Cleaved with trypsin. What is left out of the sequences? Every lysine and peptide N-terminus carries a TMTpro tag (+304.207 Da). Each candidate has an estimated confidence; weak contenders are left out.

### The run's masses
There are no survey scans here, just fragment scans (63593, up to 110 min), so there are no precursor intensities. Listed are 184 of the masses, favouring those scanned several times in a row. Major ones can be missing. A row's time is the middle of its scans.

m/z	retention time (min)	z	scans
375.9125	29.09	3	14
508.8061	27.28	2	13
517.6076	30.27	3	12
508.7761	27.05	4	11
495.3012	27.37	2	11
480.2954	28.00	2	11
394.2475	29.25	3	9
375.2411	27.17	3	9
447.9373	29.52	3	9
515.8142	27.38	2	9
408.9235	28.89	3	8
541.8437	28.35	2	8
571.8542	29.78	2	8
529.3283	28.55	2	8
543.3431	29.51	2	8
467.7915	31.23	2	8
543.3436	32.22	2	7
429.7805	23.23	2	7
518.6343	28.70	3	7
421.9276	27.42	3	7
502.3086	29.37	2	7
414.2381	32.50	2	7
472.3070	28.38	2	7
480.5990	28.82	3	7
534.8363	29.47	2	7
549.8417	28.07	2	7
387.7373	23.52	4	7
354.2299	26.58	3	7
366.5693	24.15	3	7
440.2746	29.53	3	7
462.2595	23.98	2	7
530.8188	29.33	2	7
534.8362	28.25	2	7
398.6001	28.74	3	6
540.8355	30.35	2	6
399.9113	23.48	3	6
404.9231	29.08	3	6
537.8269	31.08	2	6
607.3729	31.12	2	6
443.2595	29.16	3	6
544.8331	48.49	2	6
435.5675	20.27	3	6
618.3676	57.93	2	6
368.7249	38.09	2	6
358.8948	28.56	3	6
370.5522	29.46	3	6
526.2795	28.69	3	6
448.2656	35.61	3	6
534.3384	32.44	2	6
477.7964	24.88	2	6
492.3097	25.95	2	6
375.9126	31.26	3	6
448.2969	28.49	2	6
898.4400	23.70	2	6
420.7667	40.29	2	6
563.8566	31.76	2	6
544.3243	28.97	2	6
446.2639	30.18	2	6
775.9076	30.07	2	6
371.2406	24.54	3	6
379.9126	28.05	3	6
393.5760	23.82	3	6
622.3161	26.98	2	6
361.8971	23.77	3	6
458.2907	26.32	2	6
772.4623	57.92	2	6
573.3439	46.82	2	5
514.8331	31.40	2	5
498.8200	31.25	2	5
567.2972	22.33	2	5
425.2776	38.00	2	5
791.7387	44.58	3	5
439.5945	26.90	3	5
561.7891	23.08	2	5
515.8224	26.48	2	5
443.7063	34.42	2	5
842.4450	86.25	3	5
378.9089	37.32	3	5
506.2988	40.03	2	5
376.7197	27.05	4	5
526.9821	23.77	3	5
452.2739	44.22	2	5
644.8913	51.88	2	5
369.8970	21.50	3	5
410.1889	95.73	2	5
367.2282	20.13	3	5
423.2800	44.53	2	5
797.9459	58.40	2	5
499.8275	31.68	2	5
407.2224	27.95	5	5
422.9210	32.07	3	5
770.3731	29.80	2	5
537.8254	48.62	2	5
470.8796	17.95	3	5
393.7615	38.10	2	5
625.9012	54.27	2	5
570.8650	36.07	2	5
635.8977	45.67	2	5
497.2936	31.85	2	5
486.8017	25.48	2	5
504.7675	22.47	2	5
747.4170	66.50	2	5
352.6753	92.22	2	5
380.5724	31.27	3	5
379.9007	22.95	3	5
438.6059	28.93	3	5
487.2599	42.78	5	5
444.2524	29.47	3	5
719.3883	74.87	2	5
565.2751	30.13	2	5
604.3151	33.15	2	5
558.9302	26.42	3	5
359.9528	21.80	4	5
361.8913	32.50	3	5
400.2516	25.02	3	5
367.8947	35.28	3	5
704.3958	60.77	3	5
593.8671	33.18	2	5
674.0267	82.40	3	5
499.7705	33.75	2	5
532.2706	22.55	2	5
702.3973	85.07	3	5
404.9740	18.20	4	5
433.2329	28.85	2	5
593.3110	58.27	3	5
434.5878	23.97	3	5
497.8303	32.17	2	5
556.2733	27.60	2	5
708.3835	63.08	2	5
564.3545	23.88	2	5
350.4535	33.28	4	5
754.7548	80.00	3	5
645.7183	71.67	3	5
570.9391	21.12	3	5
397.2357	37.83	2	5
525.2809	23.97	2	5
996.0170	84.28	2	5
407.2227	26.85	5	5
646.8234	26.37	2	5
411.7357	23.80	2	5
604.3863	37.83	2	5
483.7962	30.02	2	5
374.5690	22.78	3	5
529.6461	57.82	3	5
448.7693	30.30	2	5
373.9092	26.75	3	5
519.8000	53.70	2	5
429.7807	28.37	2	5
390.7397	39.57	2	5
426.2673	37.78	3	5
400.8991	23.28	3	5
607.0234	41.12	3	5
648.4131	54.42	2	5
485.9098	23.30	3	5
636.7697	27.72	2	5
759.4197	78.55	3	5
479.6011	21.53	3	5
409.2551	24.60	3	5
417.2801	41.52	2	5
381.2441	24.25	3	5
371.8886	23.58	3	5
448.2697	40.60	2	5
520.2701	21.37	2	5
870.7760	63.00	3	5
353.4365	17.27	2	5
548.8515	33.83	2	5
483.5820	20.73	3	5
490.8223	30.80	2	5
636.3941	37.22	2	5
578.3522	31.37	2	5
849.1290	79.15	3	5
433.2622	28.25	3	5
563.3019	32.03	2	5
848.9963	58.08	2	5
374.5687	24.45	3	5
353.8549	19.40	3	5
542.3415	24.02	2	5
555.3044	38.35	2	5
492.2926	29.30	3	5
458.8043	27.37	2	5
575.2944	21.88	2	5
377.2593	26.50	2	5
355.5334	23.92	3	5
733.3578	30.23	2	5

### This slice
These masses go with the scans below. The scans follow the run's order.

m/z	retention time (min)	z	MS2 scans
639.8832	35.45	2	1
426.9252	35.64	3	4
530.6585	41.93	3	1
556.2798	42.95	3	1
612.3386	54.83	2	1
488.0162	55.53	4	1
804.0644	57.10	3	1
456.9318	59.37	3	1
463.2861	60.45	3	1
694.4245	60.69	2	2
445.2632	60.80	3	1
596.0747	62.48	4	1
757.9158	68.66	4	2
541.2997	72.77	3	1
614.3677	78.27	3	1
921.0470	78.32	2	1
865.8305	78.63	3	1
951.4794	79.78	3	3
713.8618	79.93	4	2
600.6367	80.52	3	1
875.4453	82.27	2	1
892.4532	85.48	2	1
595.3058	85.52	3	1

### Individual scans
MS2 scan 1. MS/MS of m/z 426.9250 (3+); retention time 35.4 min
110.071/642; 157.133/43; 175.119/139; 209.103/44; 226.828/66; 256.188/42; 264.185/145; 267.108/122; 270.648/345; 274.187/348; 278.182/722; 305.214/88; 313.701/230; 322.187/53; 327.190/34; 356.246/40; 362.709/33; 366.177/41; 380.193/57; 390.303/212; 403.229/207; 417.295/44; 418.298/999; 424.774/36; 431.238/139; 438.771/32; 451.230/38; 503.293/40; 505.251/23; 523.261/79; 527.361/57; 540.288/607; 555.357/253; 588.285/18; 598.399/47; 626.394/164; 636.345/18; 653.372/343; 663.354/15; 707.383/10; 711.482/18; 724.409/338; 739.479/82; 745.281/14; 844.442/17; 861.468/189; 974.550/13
Top hit: IHAIHEVR [0.99]
Ion assignments: 175.12 is y1+ | 274.19 is y2+ | 403.23 is y3+ | 540.29 is y4+ | 270.65 is y4++ | 653.37 is y5+ | 327.19 is y5++ | 724.41 is y6+ | 362.71 is y6++ | 861.47 is y7+ | 431.24 is y7++ | 418.30 is b1+ | 555.36 is b2+ | 278.18 is b2++ | 626.39 is b3+ | 313.70 is b3++ | 739.48 is b4+ | 438.77 is b5++ | 503.29 is b6++ | 523.26 is y4-NH3+ | 636.35 is y5-NH3+ | 707.38 is y6-NH3+ | 844.44 is y7-NH3+ | 390.30 is a1+ | 527.36 is a2+ | 598.40 is a3+ | 711.48 is a4+ | 209.10 is internal HA | 267.11 is internal HE | 322.19 is internal HAI | 366.18 is internal HEV | 380.19 is internal IHE | 451.23 is internal AIHE | 110.07 is Imm-H | 305.21 is cleaved tag

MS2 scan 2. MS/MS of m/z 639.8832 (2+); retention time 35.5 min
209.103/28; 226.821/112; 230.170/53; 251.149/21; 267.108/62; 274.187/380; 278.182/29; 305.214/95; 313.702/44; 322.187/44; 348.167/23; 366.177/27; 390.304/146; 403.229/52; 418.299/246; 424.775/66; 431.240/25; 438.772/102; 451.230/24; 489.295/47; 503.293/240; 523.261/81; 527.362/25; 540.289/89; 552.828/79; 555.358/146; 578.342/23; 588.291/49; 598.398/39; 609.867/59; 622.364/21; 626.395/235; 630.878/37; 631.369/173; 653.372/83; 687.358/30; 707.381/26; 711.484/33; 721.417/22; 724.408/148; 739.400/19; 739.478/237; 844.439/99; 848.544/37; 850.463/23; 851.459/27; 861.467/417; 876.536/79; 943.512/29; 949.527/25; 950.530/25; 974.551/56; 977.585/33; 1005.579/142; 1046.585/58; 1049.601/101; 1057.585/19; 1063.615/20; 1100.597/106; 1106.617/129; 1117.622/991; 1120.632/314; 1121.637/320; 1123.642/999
The same neutral mass as scan 1, in a different charge state and at about the same time. Recurring here: that scan's b6++, y2+, y3+, y4+, y5+, y6+, y7+ and y7++.
Top hit: IHAIHEVR [0.99]
Ion assignments: 274.19 is y2+ | 403.23 is y3+ | 540.29 is y4+ | 653.37 is y5+ | 724.41 is y6+ | 861.47 is y7+ | 431.24 is y7++ | 418.30 is b1+ | 555.36 is b2+ | 626.40 is b3+ | 739.48 is b4+ | 876.54 is b5+ | 438.77 is b5++ | 1005.58 is b6+ | 503.29 is b6++ | 552.83 is b7++ | 523.26 is y4-NH3+ | 707.38 is y6-NH3+ | 844.44 is y7-NH3+ | 390.30 is a1+ | 527.36 is a2+ | 598.40 is a3+ | 711.48 is a4+ | 848.54 is a5+ | 977.59 is a6+ | 630.88 is precursor-H2O++ | 631.37 is precursor-NH3++ | 209.10 is internal HA | 251.15 is internal IH | 267.11 is internal HE | 322.19 is internal HAI | 348.17 is internal HEV-H2O | 366.18 is internal HEV | 451.23 is internal AIHE | 305.21 is cleaved tag

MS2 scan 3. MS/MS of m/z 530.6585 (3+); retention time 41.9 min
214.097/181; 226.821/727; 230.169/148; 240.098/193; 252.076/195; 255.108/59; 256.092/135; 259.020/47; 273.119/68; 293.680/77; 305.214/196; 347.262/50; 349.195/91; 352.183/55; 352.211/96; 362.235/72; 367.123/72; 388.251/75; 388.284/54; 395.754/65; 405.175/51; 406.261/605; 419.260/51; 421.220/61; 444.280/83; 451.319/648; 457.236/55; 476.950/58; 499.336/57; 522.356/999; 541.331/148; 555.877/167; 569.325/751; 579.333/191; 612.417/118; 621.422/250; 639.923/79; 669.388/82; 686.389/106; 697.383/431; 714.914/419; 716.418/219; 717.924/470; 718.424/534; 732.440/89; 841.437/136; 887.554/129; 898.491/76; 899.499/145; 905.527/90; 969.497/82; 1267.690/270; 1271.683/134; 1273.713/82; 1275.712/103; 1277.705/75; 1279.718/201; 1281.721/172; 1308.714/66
Top hit: NQRPPLEK [0.50]; alternatively something else [0.50]
Ion assignments: 451.32 is y1+ | 395.75 is y4++ | 887.55 is y5+ | 444.28 is y5++ | 419.26 is b1+ | 352.21 is b3++ | 686.39 is b3-NH3+ | 305.21 is cleaved tag

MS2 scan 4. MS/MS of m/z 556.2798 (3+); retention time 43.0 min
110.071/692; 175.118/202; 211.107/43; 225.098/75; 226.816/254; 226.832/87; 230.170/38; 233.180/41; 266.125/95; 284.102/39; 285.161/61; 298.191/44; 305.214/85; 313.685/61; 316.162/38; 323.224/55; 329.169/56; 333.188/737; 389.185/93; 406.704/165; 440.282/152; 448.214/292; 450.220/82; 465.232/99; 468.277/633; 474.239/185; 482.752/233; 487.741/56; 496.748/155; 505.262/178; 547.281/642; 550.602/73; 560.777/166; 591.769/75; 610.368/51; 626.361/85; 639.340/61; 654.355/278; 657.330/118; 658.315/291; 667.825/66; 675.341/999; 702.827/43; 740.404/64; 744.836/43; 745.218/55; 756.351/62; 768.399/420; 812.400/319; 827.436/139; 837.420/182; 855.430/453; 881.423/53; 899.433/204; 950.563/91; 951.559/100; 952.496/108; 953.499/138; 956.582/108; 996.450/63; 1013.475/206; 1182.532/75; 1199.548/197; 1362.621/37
Top hit: YWNSHQVDSAR [0.99]
Ion assignments: 175.12 is y1+ | 333.19 is y3+ | 448.21 is y4+ | 547.28 is y5+ | 675.34 is y6+ | 812.40 is y7+ | 406.70 is y7++ | 899.43 is y8+ | 450.22 is y8++ | 1013.48 is y9+ | 1199.55 is y10+ | 468.28 is b1+ | 654.36 is b2+ | 768.40 is b3+ | 855.43 is b4+ | 496.75 is b5++ | 560.78 is b6++ | 667.83 is b8++ | 316.16 is y3-NH3+ | 657.33 is y6-H2O+ | 658.32 is y6-NH3+ | 329.17 is y6-H2O++ | 881.42 is y8-H2O+ | 996.45 is y9-NH3+ | 1182.53 is y10-NH3+ | 591.77 is y10-NH3++ | 837.42 is b4-H2O+ | 487.74 is b5-H2O++ | 702.83 is b9-NH3++ | 440.28 is a1+ | 626.36 is a2+ | 740.40 is a3+ | 827.44 is a4+ | 550.60 is precursor-NH3+++ | 225.10 is internal SH | 266.13 is internal HQ | 110.07 is Imm-H | 305.21 is cleaved tag

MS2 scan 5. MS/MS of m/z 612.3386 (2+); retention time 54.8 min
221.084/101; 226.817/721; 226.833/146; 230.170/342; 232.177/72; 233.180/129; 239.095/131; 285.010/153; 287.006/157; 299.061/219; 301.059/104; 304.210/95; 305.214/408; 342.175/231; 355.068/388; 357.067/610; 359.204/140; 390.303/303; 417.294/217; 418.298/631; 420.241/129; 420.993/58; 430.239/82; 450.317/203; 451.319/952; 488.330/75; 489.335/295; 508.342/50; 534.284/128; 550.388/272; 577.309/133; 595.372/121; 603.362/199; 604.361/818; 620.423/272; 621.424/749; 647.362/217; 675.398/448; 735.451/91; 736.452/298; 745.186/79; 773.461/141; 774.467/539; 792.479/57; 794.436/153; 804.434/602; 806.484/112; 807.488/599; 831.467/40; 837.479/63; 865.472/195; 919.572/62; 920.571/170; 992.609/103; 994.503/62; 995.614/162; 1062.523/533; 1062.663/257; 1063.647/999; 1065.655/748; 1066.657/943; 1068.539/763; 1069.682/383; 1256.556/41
Top hit: DNIFAPSR [0.90]
Ion assignments: 359.20 is y3+ | 430.24 is y4+ | 577.31 is y5+ | 804.43 is y7+ | 420.24 is b1+ | 534.28 is b2+ | 647.36 is b3+ | 794.44 is b4+ | 865.47 is b5+ | 342.18 is y3-NH3+ | 837.48 is a5+ | 305.21 is cleaved tag

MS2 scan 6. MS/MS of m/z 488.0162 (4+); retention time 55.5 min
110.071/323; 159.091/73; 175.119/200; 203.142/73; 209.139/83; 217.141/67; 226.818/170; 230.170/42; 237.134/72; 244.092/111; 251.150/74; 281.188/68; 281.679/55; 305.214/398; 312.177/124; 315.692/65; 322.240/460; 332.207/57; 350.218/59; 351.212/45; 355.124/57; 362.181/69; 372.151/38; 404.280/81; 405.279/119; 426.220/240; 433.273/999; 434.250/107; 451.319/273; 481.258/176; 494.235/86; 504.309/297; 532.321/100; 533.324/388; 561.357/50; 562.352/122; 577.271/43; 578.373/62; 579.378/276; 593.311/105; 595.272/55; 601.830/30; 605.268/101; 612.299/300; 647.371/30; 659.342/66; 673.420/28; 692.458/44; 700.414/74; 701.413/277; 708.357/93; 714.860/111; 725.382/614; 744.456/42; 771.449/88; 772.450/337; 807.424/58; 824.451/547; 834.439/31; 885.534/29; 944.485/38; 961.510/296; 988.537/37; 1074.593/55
Top hit: QAQDQLHVLWNHR [0.99]
Ion assignments: 175.12 is y1+ | 312.18 is y2+ | 426.22 is y3+ | 612.30 is y4+ | 725.38 is y5+ | 824.45 is y6+ | 961.51 is y7+ | 481.26 is y7++ | 1074.59 is y8+ | 601.83 is y9++ | 659.34 is y10++ | 433.27 is b1+ | 504.31 is b2+ | 988.54 is b6+ | 595.27 is y4-NH3+ | 708.36 is y5-NH3+ | 807.42 is y6-NH3+ | 944.49 is y7-NH3+ | 593.31 is y9-NH3++ | 714.86 is y11-NH3++ | 405.28 is a1+ | 209.14 is internal HV-CO | 237.13 is internal HV | 244.09 is internal QD | 251.15 is internal LH | 350.22 is internal LHV | 372.15 is internal QDQ | 494.24 is internal DQLH | 110.07 is Imm-H | 159.09 is Imm-W | 305.21 is cleaved tag
Probably co-isolated: EVPAAIQK [z=3] - 451.32 is y1+ | 533.32 is b2+ | 579.38 is y2+ | 692.46 is y3+ | 701.41 is b4+ | 772.45 is b5+ | 885.53 is b6+

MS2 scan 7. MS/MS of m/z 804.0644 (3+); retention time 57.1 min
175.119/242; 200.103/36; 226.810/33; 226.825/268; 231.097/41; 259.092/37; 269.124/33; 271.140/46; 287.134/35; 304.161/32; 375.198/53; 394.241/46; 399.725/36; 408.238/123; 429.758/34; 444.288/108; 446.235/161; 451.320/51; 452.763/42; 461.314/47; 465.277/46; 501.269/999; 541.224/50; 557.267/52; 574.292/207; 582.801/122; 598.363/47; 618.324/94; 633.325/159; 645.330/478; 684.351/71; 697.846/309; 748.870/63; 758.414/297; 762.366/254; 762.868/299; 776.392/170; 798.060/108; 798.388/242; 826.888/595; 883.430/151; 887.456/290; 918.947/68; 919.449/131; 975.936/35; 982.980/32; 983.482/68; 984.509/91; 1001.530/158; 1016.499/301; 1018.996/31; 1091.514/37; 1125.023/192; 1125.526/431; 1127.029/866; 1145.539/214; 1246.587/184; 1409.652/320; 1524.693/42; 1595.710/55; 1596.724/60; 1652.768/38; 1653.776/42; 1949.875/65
Top hit: RPGAEADYTEEEIAQAAER [0.99]
Ion assignments: 175.12 is y1+ | 304.16 is y2+ | 375.20 is y3+ | 446.24 is y4+ | 574.29 is y5+ | 645.33 is y6+ | 758.41 is y7+ | 887.46 is y8+ | 1016.50 is y9+ | 1145.54 is y10+ | 1246.59 is y11+ | 1409.65 is y12+ | 1595.71 is y14+ | 1949.88 is y18+ | 461.31 is b1+ | 408.24 is b5++ | 1001.53 is b7+ | 501.27 is b7++ | 582.80 is b8++ | 633.33 is b9++ | 697.85 is b10++ | 762.37 is b11++ | 1652.77 is b12+ | 826.89 is b12++ | 883.43 is b13++ | 918.95 is b14++ | 982.98 is b15++ | 287.13 is y2-NH3+ | 557.27 is y5-NH3+ | 598.36 is b3-NH3+ | 399.73 is b5-NH3++ | 984.51 is b7-NH3+ | 798.06 is precursor-H2O+++ | 798.39 is precursor-NH3+++ | 200.10 is internal AQ | 231.10 is internal TE | 259.09 is internal EE | 271.14 is internal AQA | 541.22 is internal PGAEAD | 762.87 is b11++ iso1 | 919.45 is b14++ iso1 | 983.48 is b15++ iso1 | 1596.72 is y14+ iso1 | 1653.78 is b12+ iso1

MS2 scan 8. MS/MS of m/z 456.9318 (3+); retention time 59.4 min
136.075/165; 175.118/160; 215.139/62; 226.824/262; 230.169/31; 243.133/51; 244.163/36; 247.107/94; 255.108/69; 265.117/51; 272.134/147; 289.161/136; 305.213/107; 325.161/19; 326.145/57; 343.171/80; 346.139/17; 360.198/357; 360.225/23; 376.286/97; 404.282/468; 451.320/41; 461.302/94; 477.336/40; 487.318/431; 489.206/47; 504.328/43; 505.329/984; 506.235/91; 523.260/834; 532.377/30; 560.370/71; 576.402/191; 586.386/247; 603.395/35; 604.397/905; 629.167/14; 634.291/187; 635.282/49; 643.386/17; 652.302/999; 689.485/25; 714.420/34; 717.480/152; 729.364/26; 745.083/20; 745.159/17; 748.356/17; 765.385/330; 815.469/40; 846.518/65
Top hit: VTVIEYANR [0.99]
Ion assignments: 175.12 is y1+ | 289.16 is y2+ | 360.20 is y3+ | 523.26 is y4+ | 652.30 is y5+ | 765.39 is y6+ | 404.28 is b1+ | 505.33 is b2+ | 604.40 is b3+ | 717.48 is b4+ | 846.52 is b5+ | 272.13 is y2-NH3+ | 343.17 is y3-NH3+ | 506.24 is y4-NH3+ | 634.29 is y5-H2O+ | 635.28 is y5-NH3+ | 748.36 is y6-NH3+ | 487.32 is b2-H2O+ | 586.39 is b3-H2O+ | 376.29 is a1+ | 477.34 is a2+ | 576.40 is a3+ | 689.49 is a4+ | 215.14 is internal IE-CO | 243.13 is internal IE | 136.08 is Imm-Y | 305.21 is cleaved tag

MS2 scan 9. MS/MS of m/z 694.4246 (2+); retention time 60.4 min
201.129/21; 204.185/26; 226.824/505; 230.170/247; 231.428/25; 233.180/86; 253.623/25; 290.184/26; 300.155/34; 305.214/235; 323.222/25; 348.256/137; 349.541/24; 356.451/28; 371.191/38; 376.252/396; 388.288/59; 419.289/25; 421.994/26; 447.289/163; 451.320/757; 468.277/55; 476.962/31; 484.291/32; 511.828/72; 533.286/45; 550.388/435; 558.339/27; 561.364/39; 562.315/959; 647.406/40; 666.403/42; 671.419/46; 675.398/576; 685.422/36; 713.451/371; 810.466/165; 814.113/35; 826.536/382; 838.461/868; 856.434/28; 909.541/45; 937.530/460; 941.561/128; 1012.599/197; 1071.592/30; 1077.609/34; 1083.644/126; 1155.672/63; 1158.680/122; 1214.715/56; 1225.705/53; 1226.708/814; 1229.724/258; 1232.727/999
Top hit: AADLYVK [0.99]
Ion assignments: 451.32 is y1+ | 550.39 is y2+ | 713.45 is y3+ | 826.54 is y4+ | 941.56 is y5+ | 1012.60 is y6+ | 376.25 is b1+ | 447.29 is b2+ | 562.32 is b3+ | 675.40 is b4+ | 838.46 is b5+ | 937.53 is b6+ | 348.26 is a1+ | 419.29 is a2+ | 647.41 is a4+ | 810.47 is a5+ | 909.54 is a6+ | 685.42 is precursor-H2O++ | 300.16 is internal ADL | 305.21 is cleaved tag

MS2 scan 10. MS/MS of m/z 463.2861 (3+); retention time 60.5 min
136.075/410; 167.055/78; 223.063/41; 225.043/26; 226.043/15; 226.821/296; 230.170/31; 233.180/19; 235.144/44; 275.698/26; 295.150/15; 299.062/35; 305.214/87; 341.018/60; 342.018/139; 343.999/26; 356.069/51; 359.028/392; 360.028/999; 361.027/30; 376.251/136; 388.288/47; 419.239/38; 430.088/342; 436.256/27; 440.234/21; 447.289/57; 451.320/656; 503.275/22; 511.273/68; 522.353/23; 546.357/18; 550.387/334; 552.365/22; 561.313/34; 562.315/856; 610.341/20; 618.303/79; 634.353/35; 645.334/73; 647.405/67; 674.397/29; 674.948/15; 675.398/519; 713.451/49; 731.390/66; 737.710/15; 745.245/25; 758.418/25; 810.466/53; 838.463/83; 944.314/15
The same neutral mass as scan 9, in a different charge state and at about the same time. Recurring here: scan 9's b1+, b2+, b3+, b4+, b5+, y1+, y2+ and y3+.
Top hit: AADLYVK [0.98]
Ion assignments: 451.32 is y1+ | 550.39 is y2+ | 275.70 is y2++ | 713.45 is y3+ | 376.25 is b1+ | 447.29 is b2+ | 562.32 is b3+ | 675.40 is b4+ | 838.46 is b5+ | 647.41 is a4+ | 810.47 is a5+ | 136.08 is Imm-Y | 305.21 is cleaved tag

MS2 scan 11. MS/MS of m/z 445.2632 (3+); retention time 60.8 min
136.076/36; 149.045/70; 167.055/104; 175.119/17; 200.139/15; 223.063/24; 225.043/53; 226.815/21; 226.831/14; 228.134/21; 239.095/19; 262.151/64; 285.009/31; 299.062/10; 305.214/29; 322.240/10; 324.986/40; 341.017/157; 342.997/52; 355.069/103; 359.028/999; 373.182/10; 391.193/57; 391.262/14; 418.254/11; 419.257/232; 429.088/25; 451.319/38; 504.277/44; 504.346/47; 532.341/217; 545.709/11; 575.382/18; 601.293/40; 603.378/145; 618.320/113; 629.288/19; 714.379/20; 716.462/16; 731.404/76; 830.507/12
Top hit: NLALNIESR [0.99]
Ion assignments: 175.12 is y1+ | 262.15 is y2+ | 391.19 is y3+ | 504.28 is y4+ | 618.32 is y5+ | 731.40 is y6+ | 419.26 is b1+ | 532.34 is b2+ | 603.38 is b3+ | 716.46 is b4+ | 830.51 is b5+ | 373.18 is y3-H2O+ | 601.29 is y5-NH3+ | 714.38 is y6-NH3+ | 391.26 is a1+ | 504.35 is a2+ | 575.38 is a3+ | 305.21 is cleaved tag

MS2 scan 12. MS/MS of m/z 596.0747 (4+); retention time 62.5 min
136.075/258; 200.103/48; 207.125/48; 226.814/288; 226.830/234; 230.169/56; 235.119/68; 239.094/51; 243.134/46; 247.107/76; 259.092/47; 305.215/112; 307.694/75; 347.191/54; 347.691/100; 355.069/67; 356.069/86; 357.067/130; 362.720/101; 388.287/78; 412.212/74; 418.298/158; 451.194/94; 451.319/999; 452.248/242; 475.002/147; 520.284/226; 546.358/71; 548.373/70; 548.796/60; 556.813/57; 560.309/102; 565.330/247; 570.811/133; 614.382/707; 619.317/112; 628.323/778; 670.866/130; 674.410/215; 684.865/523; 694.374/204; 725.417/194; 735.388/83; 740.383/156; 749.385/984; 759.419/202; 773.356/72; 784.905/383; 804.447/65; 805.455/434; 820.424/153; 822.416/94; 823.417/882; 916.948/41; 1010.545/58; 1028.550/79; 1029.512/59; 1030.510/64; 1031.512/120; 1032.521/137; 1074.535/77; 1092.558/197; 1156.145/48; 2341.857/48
Top hit: LQQMPHTDLEAAQYK [0.99]
Ion assignments: 451.32 is y1+ | 614.38 is y2+ | 307.69 is y2++ | 418.30 is b1+ | 546.36 is b2+ | 674.41 is b3+ | 805.46 is b4+ | 520.28 is b6++ | 570.81 is b7++ | 628.32 is b8++ | 684.87 is b9++ | 749.39 is b10++ | 784.91 is b11++ | 820.42 is b12++ | 725.42 is y3-NH3+ | 619.32 is b8-H2O++ | 200.10 is internal AQ | 207.13 is internal PH-CO | 235.12 is internal PH | 243.13 is internal LE | 451.19 is internal PHTD | 136.08 is Imm-Y | 305.22 is cleaved tag

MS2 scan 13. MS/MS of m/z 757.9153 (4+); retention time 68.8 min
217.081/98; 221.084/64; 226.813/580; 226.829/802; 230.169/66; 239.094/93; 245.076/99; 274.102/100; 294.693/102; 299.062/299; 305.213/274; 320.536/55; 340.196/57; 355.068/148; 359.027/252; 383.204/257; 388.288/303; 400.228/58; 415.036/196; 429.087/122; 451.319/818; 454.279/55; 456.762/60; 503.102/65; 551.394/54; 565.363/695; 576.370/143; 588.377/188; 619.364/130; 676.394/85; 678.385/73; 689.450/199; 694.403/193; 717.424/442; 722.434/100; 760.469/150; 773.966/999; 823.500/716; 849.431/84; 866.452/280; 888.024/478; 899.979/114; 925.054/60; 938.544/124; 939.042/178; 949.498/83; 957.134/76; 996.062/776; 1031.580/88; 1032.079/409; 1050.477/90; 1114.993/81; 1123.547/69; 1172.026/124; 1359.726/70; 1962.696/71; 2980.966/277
Top hit: TGLLYTQRPVIVETDATGDENK [0.99]
Ion assignments: 451.32 is y1+ | 565.36 is y2+ | 694.40 is y3+ | 866.45 is y5+ | 576.37 is b3+ | 689.45 is b4+ | 619.36 is b8++ | 717.42 is b10++ | 773.97 is b11++ | 823.50 is b12++ | 888.02 is b13++ | 938.54 is b14++ | 996.06 is b15++ | 1031.58 is b16++ | 676.39 is y3-H2O+ | 849.43 is y5-NH3+ | 949.50 is y6-H2O+ | 217.08 is internal TD | 245.08 is internal DE | 274.10 is internal TGD | 305.21 is cleaved tag | 939.04 is b14++ iso1

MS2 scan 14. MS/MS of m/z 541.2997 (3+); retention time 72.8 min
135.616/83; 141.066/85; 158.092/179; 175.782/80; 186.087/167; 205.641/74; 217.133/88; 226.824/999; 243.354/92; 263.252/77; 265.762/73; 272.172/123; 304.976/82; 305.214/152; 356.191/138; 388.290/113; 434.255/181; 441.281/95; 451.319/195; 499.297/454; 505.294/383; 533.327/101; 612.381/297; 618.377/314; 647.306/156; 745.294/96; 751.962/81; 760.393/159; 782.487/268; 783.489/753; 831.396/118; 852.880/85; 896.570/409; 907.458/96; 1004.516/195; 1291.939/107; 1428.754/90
Top hit: EAIPFLQQESR [0.99]
Ion assignments: 647.31 is y5+ | 760.39 is y6+ | 907.46 is y7+ | 1004.52 is y8+ | 434.26 is b1+ | 505.29 is b2+ | 618.38 is b3+ | 158.09 is y1-NH3+ | 305.21 is cleaved tag

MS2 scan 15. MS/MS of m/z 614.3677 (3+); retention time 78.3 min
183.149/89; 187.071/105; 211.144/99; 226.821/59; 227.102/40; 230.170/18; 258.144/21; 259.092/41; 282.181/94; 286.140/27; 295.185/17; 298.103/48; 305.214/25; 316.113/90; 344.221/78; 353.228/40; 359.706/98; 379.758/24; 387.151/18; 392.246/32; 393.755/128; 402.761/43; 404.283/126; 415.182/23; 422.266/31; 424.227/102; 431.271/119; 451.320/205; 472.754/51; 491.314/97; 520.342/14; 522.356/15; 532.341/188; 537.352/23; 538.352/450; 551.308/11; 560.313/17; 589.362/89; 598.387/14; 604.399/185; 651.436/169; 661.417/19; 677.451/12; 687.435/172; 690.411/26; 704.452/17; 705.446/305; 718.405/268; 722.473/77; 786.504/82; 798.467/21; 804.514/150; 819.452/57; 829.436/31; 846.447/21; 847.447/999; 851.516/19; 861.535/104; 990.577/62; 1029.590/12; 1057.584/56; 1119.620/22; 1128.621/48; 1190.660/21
Top hit: SVLTVGEEALSK [0.99]
Ion assignments: 451.32 is y1+ | 538.35 is y2+ | 651.44 is y3+ | 722.47 is y4+ | 851.52 is y5+ | 392.25 is b1+ | 491.31 is b2+ | 604.40 is b3+ | 705.45 is b4+ | 804.51 is b5+ | 861.54 is b6+ | 990.58 is b7+ | 1119.62 is b8+ | 1190.66 is b9+ | 520.34 is y2-H2O+ | 353.23 is y4-NH3++ | 560.31 is y8-NH3++ | 687.44 is b4-H2O+ | 786.50 is b5-H2O+ | 677.45 is a4+ | 258.14 is internal TVG | 286.14 is internal VGE | 298.10 is internal GEE-H2O | 316.11 is internal GEE | 387.15 is internal GEEA | 415.18 is internal VGEE | 305.21 is cleaved tag

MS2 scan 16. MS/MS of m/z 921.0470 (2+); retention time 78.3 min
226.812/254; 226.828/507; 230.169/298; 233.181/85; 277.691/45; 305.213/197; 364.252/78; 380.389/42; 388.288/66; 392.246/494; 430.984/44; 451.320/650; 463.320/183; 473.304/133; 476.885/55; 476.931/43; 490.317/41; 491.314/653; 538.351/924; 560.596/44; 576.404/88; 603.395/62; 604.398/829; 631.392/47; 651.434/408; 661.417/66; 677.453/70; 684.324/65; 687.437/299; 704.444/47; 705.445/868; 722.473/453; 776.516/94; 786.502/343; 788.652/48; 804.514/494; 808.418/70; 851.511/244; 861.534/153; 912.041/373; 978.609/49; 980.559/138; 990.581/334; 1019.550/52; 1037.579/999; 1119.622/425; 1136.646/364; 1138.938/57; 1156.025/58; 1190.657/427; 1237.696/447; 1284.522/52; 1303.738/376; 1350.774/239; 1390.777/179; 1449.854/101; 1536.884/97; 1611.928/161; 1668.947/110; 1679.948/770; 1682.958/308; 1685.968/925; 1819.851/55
The same neutral mass as scan 15, at another charge and at about the same time. The peaks in common include scan 15's b7+, b8+, b9+, y1+, y2+, y3+, y4+ and y5+.
Top hit: SVLTVGEEALSK [0.99]
Ion assignments: 451.32 is y1+ | 538.35 is y2+ | 651.43 is y3+ | 722.47 is y4+ | 851.51 is y5+ | 980.56 is y6+ | 1037.58 is y7+ | 1136.65 is y8+ | 1237.70 is y9+ | 1350.77 is y10+ | 1449.85 is y11+ | 392.25 is b1+ | 491.31 is b2+ | 604.40 is b3+ | 705.45 is b4+ | 804.51 is b5+ | 861.53 is b6+ | 990.58 is b7+ | 1119.62 is b8+ | 1190.66 is b9+ | 1303.74 is b10+ | 1390.78 is b11+ | 473.30 is b2-H2O+ | 687.44 is b4-H2O+ | 786.50 is b5-H2O+ | 364.25 is a1+ | 463.32 is a2+ | 576.40 is a3+ | 677.45 is a4+ | 776.52 is a5+ | 912.04 is precursor-H2O++ | 305.21 is cleaved tag

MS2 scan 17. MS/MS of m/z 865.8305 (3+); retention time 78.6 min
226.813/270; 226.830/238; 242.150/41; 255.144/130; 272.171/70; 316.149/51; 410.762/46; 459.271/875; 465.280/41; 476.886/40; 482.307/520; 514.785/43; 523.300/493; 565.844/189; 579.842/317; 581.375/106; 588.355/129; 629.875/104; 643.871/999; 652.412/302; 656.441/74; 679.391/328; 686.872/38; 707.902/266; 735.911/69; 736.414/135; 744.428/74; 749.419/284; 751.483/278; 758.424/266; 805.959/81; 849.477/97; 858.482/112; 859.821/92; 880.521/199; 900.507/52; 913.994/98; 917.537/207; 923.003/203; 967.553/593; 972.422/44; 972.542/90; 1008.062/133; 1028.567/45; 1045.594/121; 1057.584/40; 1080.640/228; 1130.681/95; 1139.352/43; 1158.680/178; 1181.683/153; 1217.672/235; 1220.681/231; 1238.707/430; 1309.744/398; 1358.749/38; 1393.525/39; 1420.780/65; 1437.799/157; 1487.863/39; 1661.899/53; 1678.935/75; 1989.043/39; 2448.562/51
Top hit: RVIEDQLQAGTLSEVAVPLPR [0.99]
Ion assignments: 272.17 is y2+ | 482.31 is y4+ | 581.38 is y5+ | 652.41 is y6+ | 751.48 is y7+ | 880.52 is y8+ | 967.55 is y9+ | 1080.64 is y10+ | 1181.68 is y11+ | 1238.71 is y12+ | 1309.74 is y13+ | 1437.80 is y14+ | 1678.94 is y16+ | 917.54 is b5+ | 459.27 is b5++ | 1045.59 is b6+ | 523.30 is b6++ | 1158.68 is b7+ | 579.84 is b7++ | 643.87 is b8++ | 679.39 is b9++ | 707.90 is b10++ | 758.42 is b11++ | 858.48 is b13++ | 923.00 is b14++ | 972.54 is b15++ | 1008.06 is b16++ | 1057.58 is b17++ | 255.14 is y2-NH3+ | 465.28 is y4-NH3+ | 1420.78 is y14-NH3+ | 656.44 is b3-NH3+ | 900.51 is b5-NH3+ | 1028.57 is b6-NH3+ | 514.79 is b6-NH3++ | 749.42 is b11-H2O++ | 805.96 is b12-H2O++ | 849.48 is b13-H2O++ | 913.99 is b14-H2O++ | 1130.68 is a7+ | 859.82 is precursor-H2O+++ | 242.15 is internal QL | 316.15 is internal SEV

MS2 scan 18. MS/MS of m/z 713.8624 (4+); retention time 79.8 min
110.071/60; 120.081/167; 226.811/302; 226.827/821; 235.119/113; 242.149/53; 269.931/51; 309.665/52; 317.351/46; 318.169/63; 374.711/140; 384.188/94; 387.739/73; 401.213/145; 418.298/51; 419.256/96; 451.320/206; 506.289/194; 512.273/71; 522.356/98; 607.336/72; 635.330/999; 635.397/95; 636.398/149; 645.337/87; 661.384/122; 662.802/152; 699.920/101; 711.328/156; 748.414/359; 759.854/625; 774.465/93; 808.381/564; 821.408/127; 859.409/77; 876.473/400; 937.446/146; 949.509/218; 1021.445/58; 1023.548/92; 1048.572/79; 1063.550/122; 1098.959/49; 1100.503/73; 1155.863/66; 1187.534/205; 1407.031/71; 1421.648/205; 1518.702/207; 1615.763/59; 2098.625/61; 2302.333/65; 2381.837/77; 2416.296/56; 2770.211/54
Top hit: NSEIQFLTPPPHSYYEMIPER [0.75]; alternatively NSEIQFLTPPPHSYYEMLPER [0.25]
I/L variants: identical fragment masses.
Ion assignments, taking the likeliest candidate: 401.21 is y3+ | 645.34 is y5+ | 937.45 is y7+ | 1100.50 is y8+ | 1187.53 is y9+ | 662.80 is y10++ | 1421.65 is y11+ | 711.33 is y11++ | 1518.70 is y12+ | 759.85 is y12++ | 1615.76 is y13+ | 808.38 is y13++ | 419.26 is b1+ | 506.29 is b2+ | 635.33 is b3+ | 748.41 is b4+ | 876.47 is b5+ | 1023.55 is b6+ | 384.19 is y3-NH3+ | 607.34 is a3+ | 235.12 is internal PH | 242.15 is internal IQ | 110.07 is Imm-H | 120.08 is Imm-F

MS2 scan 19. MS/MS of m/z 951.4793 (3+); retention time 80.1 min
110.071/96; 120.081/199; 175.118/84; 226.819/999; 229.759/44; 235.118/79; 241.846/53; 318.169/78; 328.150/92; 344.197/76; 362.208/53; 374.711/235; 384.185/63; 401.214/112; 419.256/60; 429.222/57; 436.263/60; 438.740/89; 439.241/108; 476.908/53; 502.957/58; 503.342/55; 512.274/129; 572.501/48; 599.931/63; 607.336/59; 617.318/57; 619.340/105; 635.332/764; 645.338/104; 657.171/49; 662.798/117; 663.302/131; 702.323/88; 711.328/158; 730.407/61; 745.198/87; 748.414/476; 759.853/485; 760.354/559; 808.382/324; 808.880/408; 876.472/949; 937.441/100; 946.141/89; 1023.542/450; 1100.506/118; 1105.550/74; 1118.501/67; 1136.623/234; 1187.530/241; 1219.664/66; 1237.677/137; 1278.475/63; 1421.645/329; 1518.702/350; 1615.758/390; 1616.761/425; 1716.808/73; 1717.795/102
Top hit: NSEIQFLTPPPHSYYEMIPER [0.75]; alternatively NSEIQFLTPPPHSYYEMLPER [0.25]
I/L variants: identical fragment masses.
Ion assignments, taking the likeliest candidate: 175.12 is y1+ | 401.21 is y3+ | 645.34 is y5+ | 937.44 is y7+ | 1100.51 is y8+ | 1187.53 is y9+ | 662.80 is y10++ | 1421.65 is y11+ | 711.33 is y11++ | 1518.70 is y12+ | 759.85 is y12++ | 1615.76 is y13+ | 808.38 is y13++ | 1716.81 is y14+ | 419.26 is b1+ | 635.33 is b3+ | 748.41 is b4+ | 876.47 is b5+ | 1023.54 is b6+ | 1136.62 is b7+ | 1237.68 is b8+ | 384.19 is y3-NH3+ | 702.32 is y11-H2O++ | 617.32 is b3-H2O+ | 730.41 is b4-H2O+ | 1219.66 is b8-H2O+ | 607.34 is a3+ | 235.12 is internal PH | 344.20 is internal FLT-H2O | 362.21 is internal FLT | 429.22 is internal PPPH | 110.07 is Imm-H | 120.08 is Imm-F | 663.30 is y10++ iso1 | 760.35 is y12++ iso1 | 808.88 is y13++ iso1 | 1616.76 is y13+ iso1

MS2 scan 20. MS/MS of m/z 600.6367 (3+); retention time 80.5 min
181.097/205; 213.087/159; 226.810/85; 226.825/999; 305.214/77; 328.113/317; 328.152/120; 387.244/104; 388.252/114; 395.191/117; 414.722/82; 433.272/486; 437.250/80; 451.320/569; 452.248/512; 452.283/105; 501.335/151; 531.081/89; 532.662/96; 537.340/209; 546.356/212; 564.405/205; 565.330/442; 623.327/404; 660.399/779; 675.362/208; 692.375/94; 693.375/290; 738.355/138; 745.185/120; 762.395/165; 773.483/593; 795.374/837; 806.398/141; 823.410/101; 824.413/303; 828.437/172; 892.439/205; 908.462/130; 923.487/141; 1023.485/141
Top hit: M[Oxidation]LPDDIGDWYVR [0.99]
Ion assignments: 437.25 is y3+ | 623.33 is y4+ | 738.36 is y5+ | 795.37 is y6+ | 908.46 is y7+ | 1023.49 is y8+ | 452.25 is b1+ | 565.33 is b2+ | 892.44 is b5+ | 501.34 is b2-CH4SO+ | 828.44 is b5-CH4SO+ | 537.34 is a2+ | 328.11 is internal PDD | 305.21 is cleaved tag

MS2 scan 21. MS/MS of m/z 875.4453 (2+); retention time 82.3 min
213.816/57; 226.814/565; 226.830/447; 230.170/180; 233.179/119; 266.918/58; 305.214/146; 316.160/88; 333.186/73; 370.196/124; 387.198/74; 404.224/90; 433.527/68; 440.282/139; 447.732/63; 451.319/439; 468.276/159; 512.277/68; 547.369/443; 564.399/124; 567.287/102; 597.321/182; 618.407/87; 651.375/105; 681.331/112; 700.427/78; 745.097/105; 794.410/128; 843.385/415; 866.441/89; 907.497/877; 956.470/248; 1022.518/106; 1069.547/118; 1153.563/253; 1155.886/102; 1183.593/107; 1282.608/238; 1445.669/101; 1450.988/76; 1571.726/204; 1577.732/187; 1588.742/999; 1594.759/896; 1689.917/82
Top hit: YEMDLLNYATGR [0.99]
Ion assignments: 333.19 is y3+ | 404.22 is y4+ | 567.29 is y5+ | 681.33 is y6+ | 794.41 is y7+ | 907.50 is y8+ | 1022.52 is y9+ | 1153.56 is y10+ | 1282.61 is y11+ | 468.28 is b1+ | 597.32 is b2+ | 843.39 is b4+ | 956.47 is b5+ | 1069.55 is b6+ | 1183.59 is b7+ | 316.16 is y3-NH3+ | 387.20 is y4-NH3+ | 440.28 is a1+ | 866.44 is precursor-H2O++ | 305.21 is cleaved tag

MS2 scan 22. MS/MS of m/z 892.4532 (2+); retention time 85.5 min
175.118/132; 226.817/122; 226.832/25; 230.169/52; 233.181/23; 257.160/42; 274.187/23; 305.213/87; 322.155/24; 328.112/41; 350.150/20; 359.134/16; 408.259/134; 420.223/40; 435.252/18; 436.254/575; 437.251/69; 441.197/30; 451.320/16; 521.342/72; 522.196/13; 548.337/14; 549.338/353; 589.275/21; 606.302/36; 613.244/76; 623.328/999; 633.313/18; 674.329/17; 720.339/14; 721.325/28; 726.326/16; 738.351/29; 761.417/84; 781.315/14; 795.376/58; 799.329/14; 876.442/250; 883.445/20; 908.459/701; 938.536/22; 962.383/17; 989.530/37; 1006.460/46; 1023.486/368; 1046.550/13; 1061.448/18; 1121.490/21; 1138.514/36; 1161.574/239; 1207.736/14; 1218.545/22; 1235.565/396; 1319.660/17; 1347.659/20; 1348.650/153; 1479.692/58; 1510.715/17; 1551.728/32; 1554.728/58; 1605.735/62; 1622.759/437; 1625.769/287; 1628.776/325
Against scan 20, the neutral mass is about 16.00 Da lighter. Recurring here: scan 20's y3+, y4+, y5+, y6+, y7+ and y8+. Shifted by that mass: that scan's b1+ to 436.25, b2+ to 549.34, b5+ to 876.44.
Top hit: MLPDDIGDWYVR [0.99]
Ion assignments: 175.12 is y1+ | 274.19 is y2+ | 437.25 is y3+ | 623.33 is y4+ | 738.35 is y5+ | 795.38 is y6+ | 908.46 is y7+ | 1023.49 is y8+ | 1138.51 is y9+ | 1235.57 is y10+ | 1348.65 is y11+ | 436.25 is b1+ | 549.34 is b2+ | 761.42 is b4+ | 876.44 is b5+ | 989.53 is b6+ | 1046.55 is b7+ | 1161.57 is b8+ | 1347.66 is b9+ | 1510.72 is b10+ | 257.16 is y2-NH3+ | 420.22 is y3-NH3+ | 606.30 is y4-NH3+ | 720.34 is y5-H2O+ | 721.33 is y5-NH3+ | 1006.46 is y8-NH3+ | 1121.49 is y9-NH3+ | 1218.55 is y10-NH3+ | 408.26 is a1+ | 521.34 is a2+ | 1319.66 is a9+ | 883.45 is precursor-H2O++ | 322.16 is internal WY-CO | 328.11 is internal PDD | 350.15 is internal WY | 359.13 is internal GDW | 441.20 is internal LPDD | 522.20 is internal GDWY | 613.24 is internal PDDIGD | 305.21 is cleaved tag

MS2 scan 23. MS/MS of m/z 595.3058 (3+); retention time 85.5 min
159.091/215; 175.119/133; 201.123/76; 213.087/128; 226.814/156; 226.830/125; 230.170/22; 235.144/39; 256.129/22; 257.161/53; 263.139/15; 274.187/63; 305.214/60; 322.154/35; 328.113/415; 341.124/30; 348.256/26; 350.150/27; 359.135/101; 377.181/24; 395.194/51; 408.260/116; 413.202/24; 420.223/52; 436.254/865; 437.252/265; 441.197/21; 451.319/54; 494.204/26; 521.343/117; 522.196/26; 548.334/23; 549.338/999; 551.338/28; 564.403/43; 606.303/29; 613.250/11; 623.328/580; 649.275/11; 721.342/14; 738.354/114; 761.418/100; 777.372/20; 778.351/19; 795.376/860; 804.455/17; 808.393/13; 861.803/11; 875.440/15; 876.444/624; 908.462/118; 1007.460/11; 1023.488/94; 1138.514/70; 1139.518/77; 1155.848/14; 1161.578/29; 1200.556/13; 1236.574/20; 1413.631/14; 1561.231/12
Same neutral mass as scan 22, at another charge and at about the same time. Recurring here: that scan's y2+, y3+, y4+, y5+, y6+, y7+, y8+ and y9+.
Top hit: MLPDDIGDWYVR [0.99]
Ion assignments: 175.12 is y1+ | 274.19 is y2+ | 437.25 is y3+ | 623.33 is y4+ | 738.35 is y5+ | 795.38 is y6+ | 908.46 is y7+ | 1023.49 is y8+ | 1138.51 is y9+ | 436.25 is b1+ | 549.34 is b2+ | 761.42 is b4+ | 876.44 is b5+ | 1161.58 is b8+ | 257.16 is y2-NH3+ | 420.22 is y3-NH3+ | 606.30 is y4-NH3+ | 777.37 is y6-H2O+ | 778.35 is y6-NH3+ | 408.26 is a1+ | 521.34 is a2+ | 213.09 is internal PD | 235.14 is internal YV-CO | 263.14 is internal YV | 322.15 is internal WY-CO | 328.11 is internal PDD | 350.15 is internal WY | 359.14 is internal GDW | 441.20 is internal LPDD | 522.20 is internal GDWY | 159.09 is Imm-W | 305.21 is cleaved tag | 1139.52 is y9+ iso1

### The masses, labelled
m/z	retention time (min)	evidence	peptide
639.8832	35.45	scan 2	IHAIHEVR
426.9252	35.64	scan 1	IHAIHEVR
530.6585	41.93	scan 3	NQRPPLEK (uncertain)
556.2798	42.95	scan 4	YWNSHQVDSAR
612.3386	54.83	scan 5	DNIFAPSR
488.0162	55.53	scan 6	QAQDQLHVLWNHR
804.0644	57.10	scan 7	RPGAEADYTEEEIAQAAER
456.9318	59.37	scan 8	VTVIEYANR
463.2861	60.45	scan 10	AADLYVK
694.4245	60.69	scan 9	AADLYVK
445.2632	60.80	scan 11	NLALNIESR
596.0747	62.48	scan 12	LQQMPHTDLEAAQYK
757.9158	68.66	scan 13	TGLLYTQRPVIVETDATGDENK
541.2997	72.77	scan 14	EAIPFLQQESR
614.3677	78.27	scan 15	SVLTVGEEALSK
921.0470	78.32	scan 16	SVLTVGEEALSK
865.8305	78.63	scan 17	RVIEDQLQAGTLSEVAVPLPR
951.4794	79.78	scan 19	NSEIQFLTPPPHSYYEMIPER (I or L uncertain)
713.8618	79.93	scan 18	NSEIQFLTPPPHSYYEMIPER (I or L uncertain)
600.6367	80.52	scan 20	M[Oxidation]LPDDIGDWYVR
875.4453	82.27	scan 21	YEMDLLNYATGR
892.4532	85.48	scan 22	MLPDDIGDWYVR
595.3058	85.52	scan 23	MLPDDIGDWYVR